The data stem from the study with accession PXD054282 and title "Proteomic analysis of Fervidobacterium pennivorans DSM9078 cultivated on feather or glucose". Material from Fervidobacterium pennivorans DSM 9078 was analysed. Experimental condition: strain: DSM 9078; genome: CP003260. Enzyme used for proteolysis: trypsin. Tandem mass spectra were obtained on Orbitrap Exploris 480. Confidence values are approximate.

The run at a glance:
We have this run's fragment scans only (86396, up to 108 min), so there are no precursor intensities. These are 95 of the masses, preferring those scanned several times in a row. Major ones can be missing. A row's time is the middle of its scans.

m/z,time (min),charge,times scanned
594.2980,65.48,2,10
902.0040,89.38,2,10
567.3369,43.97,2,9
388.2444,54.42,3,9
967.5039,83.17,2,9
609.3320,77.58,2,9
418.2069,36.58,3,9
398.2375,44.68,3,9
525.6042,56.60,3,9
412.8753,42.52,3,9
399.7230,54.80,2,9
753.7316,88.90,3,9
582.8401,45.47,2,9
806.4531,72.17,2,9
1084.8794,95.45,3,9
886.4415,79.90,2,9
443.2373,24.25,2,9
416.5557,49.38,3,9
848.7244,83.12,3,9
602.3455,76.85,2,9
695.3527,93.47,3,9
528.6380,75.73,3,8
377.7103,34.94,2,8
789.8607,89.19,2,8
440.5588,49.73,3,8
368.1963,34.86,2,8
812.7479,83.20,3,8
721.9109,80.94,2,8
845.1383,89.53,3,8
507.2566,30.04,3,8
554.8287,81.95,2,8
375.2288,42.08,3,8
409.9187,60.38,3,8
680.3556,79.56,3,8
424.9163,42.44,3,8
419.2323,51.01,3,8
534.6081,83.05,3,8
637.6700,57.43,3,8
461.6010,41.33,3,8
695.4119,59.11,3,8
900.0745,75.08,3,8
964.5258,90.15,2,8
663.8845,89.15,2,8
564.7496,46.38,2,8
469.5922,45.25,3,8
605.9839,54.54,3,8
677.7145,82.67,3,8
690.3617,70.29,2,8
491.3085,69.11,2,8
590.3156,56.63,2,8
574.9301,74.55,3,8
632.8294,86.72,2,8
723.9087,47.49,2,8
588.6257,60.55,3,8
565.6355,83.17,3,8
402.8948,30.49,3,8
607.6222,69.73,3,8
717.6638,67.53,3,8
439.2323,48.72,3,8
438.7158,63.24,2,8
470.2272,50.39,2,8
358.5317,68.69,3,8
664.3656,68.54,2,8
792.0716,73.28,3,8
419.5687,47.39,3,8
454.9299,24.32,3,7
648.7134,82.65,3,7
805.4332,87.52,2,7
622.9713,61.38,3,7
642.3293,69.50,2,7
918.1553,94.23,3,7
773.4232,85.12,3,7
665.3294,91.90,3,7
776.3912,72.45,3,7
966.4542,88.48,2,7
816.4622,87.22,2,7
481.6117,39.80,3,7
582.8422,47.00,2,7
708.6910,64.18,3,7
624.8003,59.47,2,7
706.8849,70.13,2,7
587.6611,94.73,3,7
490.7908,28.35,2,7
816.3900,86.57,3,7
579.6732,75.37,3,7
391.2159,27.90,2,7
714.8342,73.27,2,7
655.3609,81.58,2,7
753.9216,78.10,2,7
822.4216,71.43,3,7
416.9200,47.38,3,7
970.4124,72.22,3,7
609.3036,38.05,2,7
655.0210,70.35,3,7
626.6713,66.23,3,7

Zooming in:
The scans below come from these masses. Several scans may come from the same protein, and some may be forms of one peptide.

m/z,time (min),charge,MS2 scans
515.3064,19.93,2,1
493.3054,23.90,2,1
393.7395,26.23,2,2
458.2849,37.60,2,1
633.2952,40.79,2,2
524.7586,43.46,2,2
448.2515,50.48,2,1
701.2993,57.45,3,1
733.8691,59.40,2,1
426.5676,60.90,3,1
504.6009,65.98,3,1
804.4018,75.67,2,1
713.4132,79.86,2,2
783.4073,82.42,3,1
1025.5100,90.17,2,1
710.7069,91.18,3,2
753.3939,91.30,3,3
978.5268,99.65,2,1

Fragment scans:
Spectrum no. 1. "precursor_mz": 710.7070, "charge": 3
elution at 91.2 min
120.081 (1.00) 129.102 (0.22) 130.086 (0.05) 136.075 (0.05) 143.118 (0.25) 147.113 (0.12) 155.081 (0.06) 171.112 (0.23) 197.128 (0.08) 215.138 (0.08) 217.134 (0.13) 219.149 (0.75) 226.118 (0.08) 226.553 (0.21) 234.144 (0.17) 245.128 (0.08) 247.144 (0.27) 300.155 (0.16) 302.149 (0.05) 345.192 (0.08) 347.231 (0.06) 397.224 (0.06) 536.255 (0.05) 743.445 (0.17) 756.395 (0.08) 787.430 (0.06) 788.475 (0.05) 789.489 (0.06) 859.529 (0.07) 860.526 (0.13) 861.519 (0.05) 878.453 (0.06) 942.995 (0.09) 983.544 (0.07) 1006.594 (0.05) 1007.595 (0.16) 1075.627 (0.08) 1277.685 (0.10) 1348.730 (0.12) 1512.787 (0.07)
Match: FVAGPFYASDGFKPWLISK (confidence 99%)
Protein: DUF5723 domain-containing protein (Ferpe_0352, H9UAF0)
Ion assignments:
120.081 → immonium F
129.102 → y(1)-H2O
130.086 → y(1)-NH3
136.075 → immonium Y
143.118 → internal VA-CO
147.113 → y(1)
155.081 → internal GP
171.112 → internal VA
217.134 → internal PF-CO
219.149 → a(2)
226.118 → internal AGP
234.144 → y(2)
245.128 → internal PF
247.144 → b(2)
302.149 → internal GPF
347.231 → y(3)
397.224 → internal PWL
743.445 → y(6)
756.395 → y(13)++
878.453 → y(15)++
1075.627 → y(9)
1277.685 → y(11)
1348.730 → y(12)

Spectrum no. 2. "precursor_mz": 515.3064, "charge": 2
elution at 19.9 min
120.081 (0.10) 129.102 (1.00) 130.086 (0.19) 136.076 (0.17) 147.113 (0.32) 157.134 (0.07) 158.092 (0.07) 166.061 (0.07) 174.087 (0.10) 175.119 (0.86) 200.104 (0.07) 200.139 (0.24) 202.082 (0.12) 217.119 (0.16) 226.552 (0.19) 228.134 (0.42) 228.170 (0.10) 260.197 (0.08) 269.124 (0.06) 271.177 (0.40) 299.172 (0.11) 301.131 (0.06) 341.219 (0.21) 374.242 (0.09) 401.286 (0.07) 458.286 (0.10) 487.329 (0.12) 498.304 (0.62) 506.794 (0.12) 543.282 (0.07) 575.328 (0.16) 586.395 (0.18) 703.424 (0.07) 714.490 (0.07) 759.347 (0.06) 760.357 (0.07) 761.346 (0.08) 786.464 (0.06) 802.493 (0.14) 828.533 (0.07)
Match: NSNKVINIK (confidence 99%)
Protein: 23S rRNA (Uracil-5-)-methyltransferase RumA (Ferpe_0753, H9UBH8)
Ion assignments:
129.102 → y(1)-H2O
130.086 → y(1)-NH3
147.113 → y(1)
174.087 → a(2)
202.082 → b(2)
260.197 → y(2)
341.219 → internal INI
374.242 → y(3)
458.286 → y(8)++
487.329 → y(4)
506.794 → precursor-NH3++
543.282 → b(5)
586.395 → y(5)
714.490 → y(6)
828.533 → y(7)

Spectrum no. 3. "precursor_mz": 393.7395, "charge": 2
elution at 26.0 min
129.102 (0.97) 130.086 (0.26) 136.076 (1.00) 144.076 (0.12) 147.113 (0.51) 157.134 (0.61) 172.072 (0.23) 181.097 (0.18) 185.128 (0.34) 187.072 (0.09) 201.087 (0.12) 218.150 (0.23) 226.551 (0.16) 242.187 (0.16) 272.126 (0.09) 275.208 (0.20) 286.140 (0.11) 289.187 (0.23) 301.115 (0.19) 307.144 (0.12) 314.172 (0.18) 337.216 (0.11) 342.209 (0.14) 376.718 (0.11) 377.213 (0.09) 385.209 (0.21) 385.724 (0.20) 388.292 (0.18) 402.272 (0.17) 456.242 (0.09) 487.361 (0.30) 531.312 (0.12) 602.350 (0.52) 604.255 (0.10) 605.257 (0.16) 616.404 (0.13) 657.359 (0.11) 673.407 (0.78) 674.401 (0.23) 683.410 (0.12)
Match: LAAELAAK (confidence 99%)
Protein: Large-conductance mechanosensitive channel (Ferpe_1678, H9UDZ3)
Ion assignments:
129.102 → y(1)-H2O
130.086 → y(1)-NH3
147.113 → y(1)
157.134 → a(2)
185.128 → b(2)
218.150 → y(2)
272.126 → internal AAE
289.187 → y(3)
314.172 → internal AEL
385.209 → b(4)
402.272 → y(4)
531.312 → y(5)
602.350 → y(6)

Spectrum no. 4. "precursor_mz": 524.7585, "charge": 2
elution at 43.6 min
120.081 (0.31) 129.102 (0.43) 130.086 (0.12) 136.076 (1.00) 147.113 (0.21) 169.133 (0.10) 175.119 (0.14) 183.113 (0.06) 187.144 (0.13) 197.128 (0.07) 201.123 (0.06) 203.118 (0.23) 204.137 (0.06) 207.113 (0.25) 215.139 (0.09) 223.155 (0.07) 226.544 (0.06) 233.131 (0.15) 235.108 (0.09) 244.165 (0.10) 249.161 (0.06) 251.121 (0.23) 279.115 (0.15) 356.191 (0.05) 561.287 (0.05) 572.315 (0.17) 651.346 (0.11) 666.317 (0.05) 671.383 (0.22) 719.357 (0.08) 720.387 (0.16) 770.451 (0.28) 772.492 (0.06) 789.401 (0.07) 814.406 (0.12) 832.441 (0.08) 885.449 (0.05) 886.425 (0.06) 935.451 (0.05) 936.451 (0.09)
Match: YAYGGYGIGK (confidence 99%)
Protein: 23S rRNA (Uracil-5-)-methyltransferase RumA (Ferpe_0753, H9UBH8)
Ion assignments:
129.102 → y(1)-H2O
130.086 → y(1)-NH3
136.076 → immonium Y
147.113 → y(1)
204.137 → y(2)
207.113 → a(2)
235.108 → b(2)
651.346 → y(7)
814.406 → y(8)
885.449 → y(9)

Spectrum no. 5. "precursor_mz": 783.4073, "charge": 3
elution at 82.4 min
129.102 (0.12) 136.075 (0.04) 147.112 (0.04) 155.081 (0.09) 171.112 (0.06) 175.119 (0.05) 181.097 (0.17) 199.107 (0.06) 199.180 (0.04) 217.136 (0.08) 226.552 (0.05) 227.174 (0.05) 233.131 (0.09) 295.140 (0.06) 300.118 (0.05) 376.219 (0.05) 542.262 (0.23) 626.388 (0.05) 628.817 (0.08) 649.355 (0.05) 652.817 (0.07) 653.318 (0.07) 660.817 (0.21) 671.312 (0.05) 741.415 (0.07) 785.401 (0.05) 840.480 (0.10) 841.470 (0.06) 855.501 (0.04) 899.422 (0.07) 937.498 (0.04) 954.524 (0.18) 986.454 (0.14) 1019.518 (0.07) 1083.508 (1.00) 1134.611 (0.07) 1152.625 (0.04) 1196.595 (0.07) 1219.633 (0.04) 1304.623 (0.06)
Match: IGKIDVDVNPTIPSDLEFGYR (confidence 99%)
Protein: 23S rRNA (Uracil-5-)-methyltransferase RumA (Ferpe_0753, H9UBH8)
Ion assignments:
136.075 → immonium Y
171.112 → b(2)
175.119 → y(1)
181.097 → internal PT-H2O
199.107 → internal PT
300.118 → internal PSD
626.388 → b(6)
671.312 → y(5)
741.415 → b(7)
840.480 → b(8)
899.422 → y(7)
937.498 → b(9)-NH3
954.524 → b(9)
986.454 → y(8)
1083.508 → y(9)
1134.611 → b(11)-H2O
1152.625 → b(11)
1196.595 → y(10)

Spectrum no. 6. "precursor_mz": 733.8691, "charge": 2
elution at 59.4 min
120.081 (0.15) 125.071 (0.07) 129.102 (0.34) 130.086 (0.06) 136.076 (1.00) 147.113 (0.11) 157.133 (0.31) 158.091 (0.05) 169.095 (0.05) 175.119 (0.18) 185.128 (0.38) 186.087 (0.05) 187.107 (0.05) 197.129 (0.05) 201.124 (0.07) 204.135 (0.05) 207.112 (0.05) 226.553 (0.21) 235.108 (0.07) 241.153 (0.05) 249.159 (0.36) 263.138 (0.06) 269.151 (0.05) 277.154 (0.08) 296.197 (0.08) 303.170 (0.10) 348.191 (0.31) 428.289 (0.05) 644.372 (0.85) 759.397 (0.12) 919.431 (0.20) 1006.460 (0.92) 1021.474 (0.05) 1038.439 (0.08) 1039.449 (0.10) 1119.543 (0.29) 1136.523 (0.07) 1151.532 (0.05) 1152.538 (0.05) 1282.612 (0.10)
Match: IAYISC[+57.0215]DPSTLAR (confidence 99%)
Protein: 23S rRNA (Uracil-5-)-methyltransferase RumA (Ferpe_0753, H9UBH8)
Ion assignments:
136.076 → immonium Y
157.133 → a(2)
158.091 → y(1)-NH3
175.119 → y(1)
185.128 → b(2)
201.124 → internal IS
207.112 → internal AY-CO
235.108 → internal AY
249.159 → internal YI-CO
277.154 → internal YI
348.191 → b(3)
644.372 → y(6)
759.397 → y(7)
919.431 → y(8)
1006.460 → y(9)
1119.543 → y(10)
1282.612 → y(11)

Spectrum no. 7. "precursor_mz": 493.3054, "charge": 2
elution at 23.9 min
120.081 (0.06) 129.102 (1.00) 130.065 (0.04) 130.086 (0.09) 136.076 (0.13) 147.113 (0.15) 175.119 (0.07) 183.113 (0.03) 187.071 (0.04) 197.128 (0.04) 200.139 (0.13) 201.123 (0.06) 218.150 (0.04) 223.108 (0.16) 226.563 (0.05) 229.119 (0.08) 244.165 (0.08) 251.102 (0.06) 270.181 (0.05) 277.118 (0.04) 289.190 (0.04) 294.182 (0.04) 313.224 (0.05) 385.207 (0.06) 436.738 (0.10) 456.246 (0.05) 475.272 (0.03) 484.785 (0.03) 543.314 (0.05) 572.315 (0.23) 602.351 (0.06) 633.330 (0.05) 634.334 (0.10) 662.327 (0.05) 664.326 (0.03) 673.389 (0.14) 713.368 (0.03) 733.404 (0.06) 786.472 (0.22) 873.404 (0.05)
Against scan 3, this peptide measures about 199.13 Da heavier. Recurring here: scan 3's y(1), y(2), y(3) and y(6).
Match: AKLAAELAAK (confidence 99%)
Protein: Large-conductance mechanosensitive channel (Ferpe_1678, H9UDZ3)
Ion assignments:
129.102 → y(1)-H2O
130.086 → y(1)-NH3
147.113 → y(1)
183.113 → b(2)-NH3
200.139 → b(2)
201.123 → y(2)-NH3
218.150 → y(2)
289.190 → y(3)
313.224 → b(3)
385.207 → internal LAAE
602.351 → y(6)
673.389 → y(7)
786.472 → y(8)

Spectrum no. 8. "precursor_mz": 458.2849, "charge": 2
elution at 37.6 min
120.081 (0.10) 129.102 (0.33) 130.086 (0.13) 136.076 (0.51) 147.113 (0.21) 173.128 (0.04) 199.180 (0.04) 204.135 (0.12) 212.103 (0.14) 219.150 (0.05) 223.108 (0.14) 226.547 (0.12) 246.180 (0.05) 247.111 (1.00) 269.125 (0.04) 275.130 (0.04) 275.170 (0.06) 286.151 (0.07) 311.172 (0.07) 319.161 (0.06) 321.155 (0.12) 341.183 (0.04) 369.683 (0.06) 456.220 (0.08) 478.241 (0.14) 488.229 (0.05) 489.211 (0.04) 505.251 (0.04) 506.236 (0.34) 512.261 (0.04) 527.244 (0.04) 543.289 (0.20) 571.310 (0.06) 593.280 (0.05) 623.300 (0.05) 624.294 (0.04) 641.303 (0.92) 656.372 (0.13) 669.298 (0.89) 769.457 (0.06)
Match: none found

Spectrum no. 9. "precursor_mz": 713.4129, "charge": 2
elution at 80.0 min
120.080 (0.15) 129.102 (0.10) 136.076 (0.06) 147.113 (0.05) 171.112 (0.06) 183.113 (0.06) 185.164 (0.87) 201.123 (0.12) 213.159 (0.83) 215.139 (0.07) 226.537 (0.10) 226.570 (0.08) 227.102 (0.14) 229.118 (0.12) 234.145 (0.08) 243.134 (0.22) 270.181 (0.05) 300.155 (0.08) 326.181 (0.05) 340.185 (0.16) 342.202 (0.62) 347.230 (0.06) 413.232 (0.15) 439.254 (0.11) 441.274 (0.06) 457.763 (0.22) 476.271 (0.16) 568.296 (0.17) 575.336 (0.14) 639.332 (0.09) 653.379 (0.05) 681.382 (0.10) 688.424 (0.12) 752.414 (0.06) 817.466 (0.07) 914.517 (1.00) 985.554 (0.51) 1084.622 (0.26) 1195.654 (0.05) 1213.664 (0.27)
Match: VLEVAPEIVELSK (confidence 99%)
Protein: 23S rRNA (Uracil-5-)-methyltransferase RumA (Ferpe_0753, H9UBH8)
Ion assignments:
129.102 → y(1)-H2O
147.113 → y(1)
171.112 → internal VA
183.113 → internal LS-H2O
185.164 → a(2)
201.123 → internal LS
213.159 → b(2)
215.139 → internal LE-CO
227.102 → internal PE
229.118 → internal EV
234.145 → y(2)
243.134 → internal LE
300.155 → internal EVA
340.185 → internal PEI
342.202 → b(3)
347.230 → y(3)
439.254 → internal PEIV
441.274 → b(4)
457.763 → y(8)++
476.271 → y(4)
568.296 → internal PEIVE
575.336 → y(5)
681.382 → internal PEIVEL
688.424 → y(6)
817.466 → y(7)
914.517 → y(8)
985.554 → y(9)
1084.622 → y(10)
1195.654 → y(11)-H2O
1213.664 → y(11)

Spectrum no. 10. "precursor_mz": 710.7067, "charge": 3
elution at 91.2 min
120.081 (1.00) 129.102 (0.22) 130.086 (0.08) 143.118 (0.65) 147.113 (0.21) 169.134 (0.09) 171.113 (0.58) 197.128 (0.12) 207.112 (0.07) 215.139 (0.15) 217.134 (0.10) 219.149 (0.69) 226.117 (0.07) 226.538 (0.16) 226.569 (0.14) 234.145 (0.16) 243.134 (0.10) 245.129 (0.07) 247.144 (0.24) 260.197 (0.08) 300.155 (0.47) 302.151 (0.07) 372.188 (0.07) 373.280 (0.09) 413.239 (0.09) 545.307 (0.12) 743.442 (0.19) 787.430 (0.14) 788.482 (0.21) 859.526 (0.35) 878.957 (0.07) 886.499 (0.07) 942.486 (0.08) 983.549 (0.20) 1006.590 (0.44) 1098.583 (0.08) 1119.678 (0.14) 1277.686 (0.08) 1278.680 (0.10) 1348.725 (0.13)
Same precursor as scan 1 and at about the same time. Shared peaks include that scan's b(2), y(1), y(2), y(6), y(11) and y(12).
Match: FVAGPFYASDGFKPWLISK (confidence 90%)
Protein: DUF5723 domain-containing protein (Ferpe_0352, H9UAF0)
Ion assignments:
120.081 → immonium F
129.102 → y(1)-H2O
130.086 → y(1)-NH3
147.113 → y(1)
219.149 → a(2)
226.117 → internal AGP
234.145 → y(2)
247.144 → b(2)
302.151 → internal GPF
743.442 → y(6)
942.486 → y(17)++
1277.686 → y(11)
1278.680 → y(11) isotope
1348.725 → y(12)

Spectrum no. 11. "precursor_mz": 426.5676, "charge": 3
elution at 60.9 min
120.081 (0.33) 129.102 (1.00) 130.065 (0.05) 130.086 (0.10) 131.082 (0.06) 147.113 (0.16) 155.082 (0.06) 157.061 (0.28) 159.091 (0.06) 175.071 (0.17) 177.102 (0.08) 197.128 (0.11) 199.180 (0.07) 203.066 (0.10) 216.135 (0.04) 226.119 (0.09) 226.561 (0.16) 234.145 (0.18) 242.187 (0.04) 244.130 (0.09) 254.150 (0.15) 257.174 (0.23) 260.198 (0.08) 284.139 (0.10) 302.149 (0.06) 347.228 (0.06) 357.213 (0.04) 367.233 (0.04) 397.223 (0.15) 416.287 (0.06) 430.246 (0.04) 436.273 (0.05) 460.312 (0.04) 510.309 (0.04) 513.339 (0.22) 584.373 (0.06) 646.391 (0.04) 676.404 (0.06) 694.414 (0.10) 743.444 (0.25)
Relative to scan 10, the neutral mass is about 852.42 Da lighter. Shared peaks include scan 10's y(1), y(2) and y(6).
Match: SDGFKPWLISK (confidence 99%)
Protein: DUF5723 domain-containing protein (Ferpe_0352, H9UAF0)
Ion assignments:
120.081 → immonium F
129.102 → y(1)-H2O
130.086 → y(1)-NH3
147.113 → y(1)
159.091 → immonium W
175.071 → a(2)
203.066 → b(2)
216.135 → y(2)-H2O
234.145 → y(2)
347.228 → y(3)
397.223 → internal PWL
430.246 → internal GFKP
436.273 → y(7)++
460.312 → y(4)
510.309 → internal PWLI
646.391 → y(5)
743.444 → y(6)

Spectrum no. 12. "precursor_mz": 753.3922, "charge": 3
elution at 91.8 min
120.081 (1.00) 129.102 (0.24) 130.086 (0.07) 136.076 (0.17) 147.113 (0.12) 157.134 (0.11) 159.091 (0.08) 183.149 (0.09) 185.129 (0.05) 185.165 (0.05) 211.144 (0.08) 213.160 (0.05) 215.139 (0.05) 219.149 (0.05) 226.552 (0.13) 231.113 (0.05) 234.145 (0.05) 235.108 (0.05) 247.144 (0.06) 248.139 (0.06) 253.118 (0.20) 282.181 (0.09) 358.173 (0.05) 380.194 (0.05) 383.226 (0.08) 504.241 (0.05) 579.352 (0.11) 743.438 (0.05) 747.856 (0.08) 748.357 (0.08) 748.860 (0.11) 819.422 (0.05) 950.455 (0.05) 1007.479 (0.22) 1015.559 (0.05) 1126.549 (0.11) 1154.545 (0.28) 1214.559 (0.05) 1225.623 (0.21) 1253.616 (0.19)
Compared with scan 1, this peptide measures about 128.06 Da heavier. Recurring here: scan 1's y(1), y(2) and y(6).
Match: QFVAGPFYASDGFKPWLISK (confidence 60%)
Protein: DUF5723 domain-containing protein (Ferpe_0352, H9UAF0), if the peptide is right
Ion assignments:
120.081 → immonium F
129.102 → y(1)-H2O
130.086 → y(1)-NH3
136.076 → immonium Y
147.113 → y(1)
159.091 → immonium W
234.145 → y(2)
248.139 → a(2)
358.173 → b(3)-NH3
743.438 → y(6)

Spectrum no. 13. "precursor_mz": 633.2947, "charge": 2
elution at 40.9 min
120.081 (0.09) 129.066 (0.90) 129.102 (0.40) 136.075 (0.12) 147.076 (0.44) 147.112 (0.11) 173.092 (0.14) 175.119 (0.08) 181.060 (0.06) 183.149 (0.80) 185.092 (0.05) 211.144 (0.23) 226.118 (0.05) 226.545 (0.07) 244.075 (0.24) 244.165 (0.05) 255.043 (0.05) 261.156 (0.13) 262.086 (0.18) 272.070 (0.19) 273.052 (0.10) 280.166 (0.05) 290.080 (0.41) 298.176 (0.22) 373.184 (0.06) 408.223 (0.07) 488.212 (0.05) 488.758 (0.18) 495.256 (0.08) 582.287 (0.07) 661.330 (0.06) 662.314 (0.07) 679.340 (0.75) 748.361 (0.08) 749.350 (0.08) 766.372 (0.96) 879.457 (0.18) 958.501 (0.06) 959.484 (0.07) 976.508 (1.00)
Match: EC[+57.0215]PISPSSFNK (confidence 99%)
Protein: 23S rRNA (Uracil-5-)-methyltransferase RumA (Ferpe_0753, H9UBH8)
Ion assignments:
120.081 → immonium F
129.102 → y(1)-H2O
147.112 → y(1)
183.149 → internal PI-CO
185.092 → internal SP
211.144 → internal PI
261.156 → y(2)
262.086 → a(2)
272.070 → b(2)-H2O
280.166 → internal PIS-H2O
290.080 → b(2)
298.176 → internal PIS
408.223 → y(3)
488.758 → y(9)++
495.256 → y(4)
582.287 → y(5)
661.330 → y(6)-H2O
662.314 → y(6)-NH3
679.340 → y(6)
748.361 → y(7)-H2O
749.350 → y(7)-NH3
766.372 → y(7)
879.457 → y(8)
958.501 → y(9)-H2O
959.484 → y(9)-NH3
976.508 → y(9)

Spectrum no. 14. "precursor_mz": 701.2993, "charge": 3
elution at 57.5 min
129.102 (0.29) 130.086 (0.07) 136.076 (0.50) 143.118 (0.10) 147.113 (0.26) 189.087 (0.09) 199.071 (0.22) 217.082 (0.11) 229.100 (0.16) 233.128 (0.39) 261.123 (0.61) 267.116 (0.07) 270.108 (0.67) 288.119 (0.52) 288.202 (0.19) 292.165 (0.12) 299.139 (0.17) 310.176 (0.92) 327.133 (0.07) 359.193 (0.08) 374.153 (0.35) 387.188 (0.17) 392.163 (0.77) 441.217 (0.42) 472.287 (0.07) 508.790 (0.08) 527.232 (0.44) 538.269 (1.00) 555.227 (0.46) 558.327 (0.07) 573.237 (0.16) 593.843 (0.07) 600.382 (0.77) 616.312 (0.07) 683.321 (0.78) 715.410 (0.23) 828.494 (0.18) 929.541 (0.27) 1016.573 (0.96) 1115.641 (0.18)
Match: YYGIC[+57.0215]GGC[+57.0215]QMMDVKYEK (confidence 60%)
Protein: 23S rRNA (Uracil-5-)-methyltransferase RumA (Ferpe_0753, H9UBH8), if the peptide is right
Ion assignments:
129.102 → y(1)-H2O
130.086 → y(1)-NH3
136.076 → immonium Y
147.113 → y(1)
299.139 → a(2)
327.133 → b(2)

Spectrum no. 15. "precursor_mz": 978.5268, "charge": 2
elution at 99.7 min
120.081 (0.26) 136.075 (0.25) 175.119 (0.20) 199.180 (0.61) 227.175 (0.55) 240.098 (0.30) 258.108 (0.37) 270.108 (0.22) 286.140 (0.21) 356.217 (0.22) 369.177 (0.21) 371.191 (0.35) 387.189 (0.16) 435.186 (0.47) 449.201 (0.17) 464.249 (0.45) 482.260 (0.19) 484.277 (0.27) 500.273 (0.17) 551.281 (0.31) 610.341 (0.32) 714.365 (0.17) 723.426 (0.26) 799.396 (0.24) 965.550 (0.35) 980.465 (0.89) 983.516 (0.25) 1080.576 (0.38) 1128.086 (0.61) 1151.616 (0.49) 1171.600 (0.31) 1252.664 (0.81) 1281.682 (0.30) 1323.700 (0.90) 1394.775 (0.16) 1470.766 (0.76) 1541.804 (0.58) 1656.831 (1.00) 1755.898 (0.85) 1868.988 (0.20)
Match: LDLGYIANLALTFSPYGK (confidence 90%)
Protein: DUF5723 domain-containing protein (Ferpe_0352, H9UAF0)
Ion assignments:
120.081 → immonium F
136.075 → immonium Y
464.249 → y(4)
551.281 → y(5)
799.396 → y(7)
983.516 → y(9)
1281.682 → y(12)
1394.775 → y(13)

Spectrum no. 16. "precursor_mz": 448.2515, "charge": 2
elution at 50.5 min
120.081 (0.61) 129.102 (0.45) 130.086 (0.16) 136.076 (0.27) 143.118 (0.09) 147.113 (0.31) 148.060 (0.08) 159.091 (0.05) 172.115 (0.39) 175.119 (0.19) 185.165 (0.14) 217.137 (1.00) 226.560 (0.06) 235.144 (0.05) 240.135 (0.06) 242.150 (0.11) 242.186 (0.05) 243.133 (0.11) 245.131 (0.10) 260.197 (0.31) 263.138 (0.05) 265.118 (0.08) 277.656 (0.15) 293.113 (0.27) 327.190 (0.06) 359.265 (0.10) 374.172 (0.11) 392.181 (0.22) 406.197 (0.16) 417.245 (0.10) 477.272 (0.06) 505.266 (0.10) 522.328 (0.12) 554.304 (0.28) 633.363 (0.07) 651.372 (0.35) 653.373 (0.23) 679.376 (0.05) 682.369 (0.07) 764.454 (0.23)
Match: MIEYVIK (confidence 99%)
Protein: 23S rRNA (Uracil-5-)-methyltransferase RumA (Ferpe_0753, H9UBH8)
Ion assignments:
129.102 → y(1)-H2O
130.086 → y(1)-NH3
136.076 → immonium Y
147.113 → y(1)
217.137 → a(2)
235.144 → internal YV-CO
242.186 → y(2)-H2O
243.133 → internal IE
245.131 → b(2)
260.197 → y(2)
263.138 → internal YV
265.118 → internal EY-CO
293.113 → internal EY
359.265 → y(3)
374.172 → b(3)
392.181 → internal EYV
406.197 → internal IEY
505.266 → internal IEYV
522.328 → y(4)
633.363 → y(5)-H2O
651.372 → y(5)
764.454 → y(6)

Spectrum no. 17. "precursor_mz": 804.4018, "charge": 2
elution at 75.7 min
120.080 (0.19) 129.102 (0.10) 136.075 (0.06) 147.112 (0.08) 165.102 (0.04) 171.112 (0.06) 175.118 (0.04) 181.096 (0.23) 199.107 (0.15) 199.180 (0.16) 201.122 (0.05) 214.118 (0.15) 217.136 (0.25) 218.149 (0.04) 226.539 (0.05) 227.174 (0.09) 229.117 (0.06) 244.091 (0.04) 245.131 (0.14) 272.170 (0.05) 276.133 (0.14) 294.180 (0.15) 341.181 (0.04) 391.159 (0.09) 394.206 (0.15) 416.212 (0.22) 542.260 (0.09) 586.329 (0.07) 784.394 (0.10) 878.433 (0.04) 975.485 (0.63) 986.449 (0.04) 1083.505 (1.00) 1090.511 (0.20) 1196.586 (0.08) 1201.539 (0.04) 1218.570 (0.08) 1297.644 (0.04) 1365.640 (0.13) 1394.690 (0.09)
Compared with scan 5, the neutral mass is about 740.41 Da lighter. Recurring here: scan 5's y(1), y(8), y(9) and y(10). Shifted by that mass: that scan's b(9) to 214.118 (b(2) here).
Match: VNPTIPSDLEFGYR (confidence 90%)
Protein: 23S rRNA (Uracil-5-)-methyltransferase RumA (Ferpe_0753, H9UBH8)
Ion assignments:
120.080 → immonium F
136.075 → immonium Y
175.118 → y(1)
214.118 → b(2)
394.206 → b(4)-H2O
542.260 → y(9)++
784.394 → y(6)
986.449 → y(8)
1083.505 → y(9)
1196.586 → y(10)
1297.644 → y(11)
1394.690 → y(12)

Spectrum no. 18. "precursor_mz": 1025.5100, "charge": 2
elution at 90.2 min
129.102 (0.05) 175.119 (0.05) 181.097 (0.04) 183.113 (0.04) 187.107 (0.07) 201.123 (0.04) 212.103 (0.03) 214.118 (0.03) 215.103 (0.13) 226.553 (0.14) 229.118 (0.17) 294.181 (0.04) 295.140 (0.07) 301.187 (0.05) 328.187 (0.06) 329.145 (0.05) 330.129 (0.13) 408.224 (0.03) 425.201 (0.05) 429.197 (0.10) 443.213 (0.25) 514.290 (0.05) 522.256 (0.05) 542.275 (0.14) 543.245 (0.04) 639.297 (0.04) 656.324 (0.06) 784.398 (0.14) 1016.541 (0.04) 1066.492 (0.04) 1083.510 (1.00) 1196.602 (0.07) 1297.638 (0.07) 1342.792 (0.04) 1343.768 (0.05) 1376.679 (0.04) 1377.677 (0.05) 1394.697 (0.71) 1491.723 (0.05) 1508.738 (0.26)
Relative to scan 5, the neutral mass is about 298.19 Da lighter. Recurring here: that scan's y(1), y(9) and y(10). Shifted by that mass: that scan's b(6) to 328.187 (b(3) here), b(7) to 443.213 (b(4) here), b(8) to 542.275 (b(5) here), b(9) to 656.324 (b(6) here).
Match: IDVDVNPTIPSDLEFGYR (confidence 99%)
Protein: 23S rRNA (Uracil-5-)-methyltransferase RumA (Ferpe_0753, H9UBH8)
Ion assignments:
175.119 → y(1)
187.107 → internal DV-CO
201.123 → a(2)
212.103 → internal NP
214.118 → internal VN
215.103 → internal DV
229.118 → b(2)
328.187 → b(3)
329.145 → internal DVN
330.129 → internal DVD
425.201 → b(4)-H2O
429.197 → internal DVDV
443.213 → b(4)
514.290 → a(5)
542.275 → b(5)
639.297 → b(6)-NH3
656.324 → b(6)
784.398 → y(6)
1066.492 → y(9)-NH3
1083.510 → y(9)
1196.602 → y(10)
1297.638 → y(11)
1376.679 → y(12)-H2O
1377.677 → y(12)-NH3
1394.697 → y(12)
1491.723 → b(14)-NH3
1508.738 → b(14)

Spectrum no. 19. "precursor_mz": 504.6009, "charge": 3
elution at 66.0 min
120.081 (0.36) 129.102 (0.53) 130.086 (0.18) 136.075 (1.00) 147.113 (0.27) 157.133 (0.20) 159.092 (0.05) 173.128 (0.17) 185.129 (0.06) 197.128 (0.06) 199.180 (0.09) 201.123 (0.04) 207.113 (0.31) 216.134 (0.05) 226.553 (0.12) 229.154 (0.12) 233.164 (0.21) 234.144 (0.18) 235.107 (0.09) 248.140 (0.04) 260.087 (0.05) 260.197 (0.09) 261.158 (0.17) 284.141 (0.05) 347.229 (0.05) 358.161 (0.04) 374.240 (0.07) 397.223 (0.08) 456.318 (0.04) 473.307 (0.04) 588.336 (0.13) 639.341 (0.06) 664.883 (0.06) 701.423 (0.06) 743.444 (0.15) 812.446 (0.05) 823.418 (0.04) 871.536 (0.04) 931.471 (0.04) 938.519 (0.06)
Relative to scan 11, the neutral mass is about 234.10 Da heavier. The peaks in common include that scan's y(1), y(2), y(3) and y(6).
Match: YASDGFKPWLISK (confidence 99%)
Protein: DUF5723 domain-containing protein (Ferpe_0352, H9UAF0)
Ion assignments:
120.081 → immonium F
129.102 → y(1)-H2O
130.086 → y(1)-NH3
136.075 → immonium Y
147.113 → y(1)
159.092 → immonium W
173.128 → internal IS-CO
201.123 → internal IS
207.113 → a(2)
216.134 → y(2)-H2O
234.144 → y(2)
235.107 → b(2)
260.087 → internal SDG
284.141 → internal PW
347.229 → y(3)
397.223 → internal PWL
639.341 → y(11)++
743.444 → y(6)
871.536 → y(7)

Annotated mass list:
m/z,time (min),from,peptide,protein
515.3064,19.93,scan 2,NSNKVINIK,23S rRNA (Uracil-5-)-methyltransferase RumA (H9UBH8)
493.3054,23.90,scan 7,AKLAAELAAK,Large-conductance mechanosensitive channel (H9UDZ3)
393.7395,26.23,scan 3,LAAELAAK,Large-conductance mechanosensitive channel (H9UDZ3)
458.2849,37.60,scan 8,unknown,-
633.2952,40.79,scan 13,EC[+57.0215]PISPSSFNK,23S rRNA (Uracil-5-)-methyltransferase RumA (H9UBH8)
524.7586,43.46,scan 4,YAYGGYGIGK,23S rRNA (Uracil-5-)-methyltransferase RumA (H9UBH8)
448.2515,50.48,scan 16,MIEYVIK,23S rRNA (Uracil-5-)-methyltransferase RumA (H9UBH8)
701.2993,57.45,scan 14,YYGIC[+57.0215]GGC[+57.0215]QMMDVKYEK (uncertain),"23S rRNA (Uracil-5-)-methyltransferase RumA (H9UBH8), if the peptide is right"
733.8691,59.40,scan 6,IAYISC[+57.0215]DPSTLAR,23S rRNA (Uracil-5-)-methyltransferase RumA (H9UBH8)
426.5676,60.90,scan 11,SDGFKPWLISK,DUF5723 domain-containing protein (H9UAF0)
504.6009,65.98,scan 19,YASDGFKPWLISK,DUF5723 domain-containing protein (H9UAF0)
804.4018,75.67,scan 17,VNPTIPSDLEFGYR,23S rRNA (Uracil-5-)-methyltransferase RumA (H9UBH8)
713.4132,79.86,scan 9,VLEVAPEIVELSK,23S rRNA (Uracil-5-)-methyltransferase RumA (H9UBH8)
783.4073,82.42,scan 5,IGKIDVDVNPTIPSDLEFGYR,23S rRNA (Uracil-5-)-methyltransferase RumA (H9UBH8)
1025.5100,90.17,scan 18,IDVDVNPTIPSDLEFGYR,23S rRNA (Uracil-5-)-methyltransferase RumA (H9UBH8)
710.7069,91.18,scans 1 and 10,FVAGPFYASDGFKPWLISK,DUF5723 domain-containing protein (H9UAF0)
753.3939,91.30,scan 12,QFVAGPFYASDGFKPWLISK (uncertain),"DUF5723 domain-containing protein (H9UAF0), if the peptide is right"
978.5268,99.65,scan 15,LDLGYIANLALTFSPYGK,DUF5723 domain-containing protein (H9UAF0)

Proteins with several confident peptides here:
- Scans 1, 10, 11, 15 and 19: 4 peptides of DUF5723 domain-containing protein (Ferpe_0352, H9UAF0). These scans cover residues 244-262 and 280-297 of its 390 residues. Scan 12 may belong here too.
- Scans 2, 4, 5, 6, 9, 13, 16, 17 and 18: 9 peptides of 23S rRNA (Uracil-5-)-methyltransferase RumA (Ferpe_0753, H9UBH8). These scans cover residues 24-33, 116-136, 159-191, 301-307 and 409-421 of its 456 residues. Scan 14 may belong here too.
- Scans 3 and 7: 2 peptides of Large-conductance mechanosensitive channel (Ferpe_1678, H9UDZ3). These scans cover residues 100-109 of its 120 residues.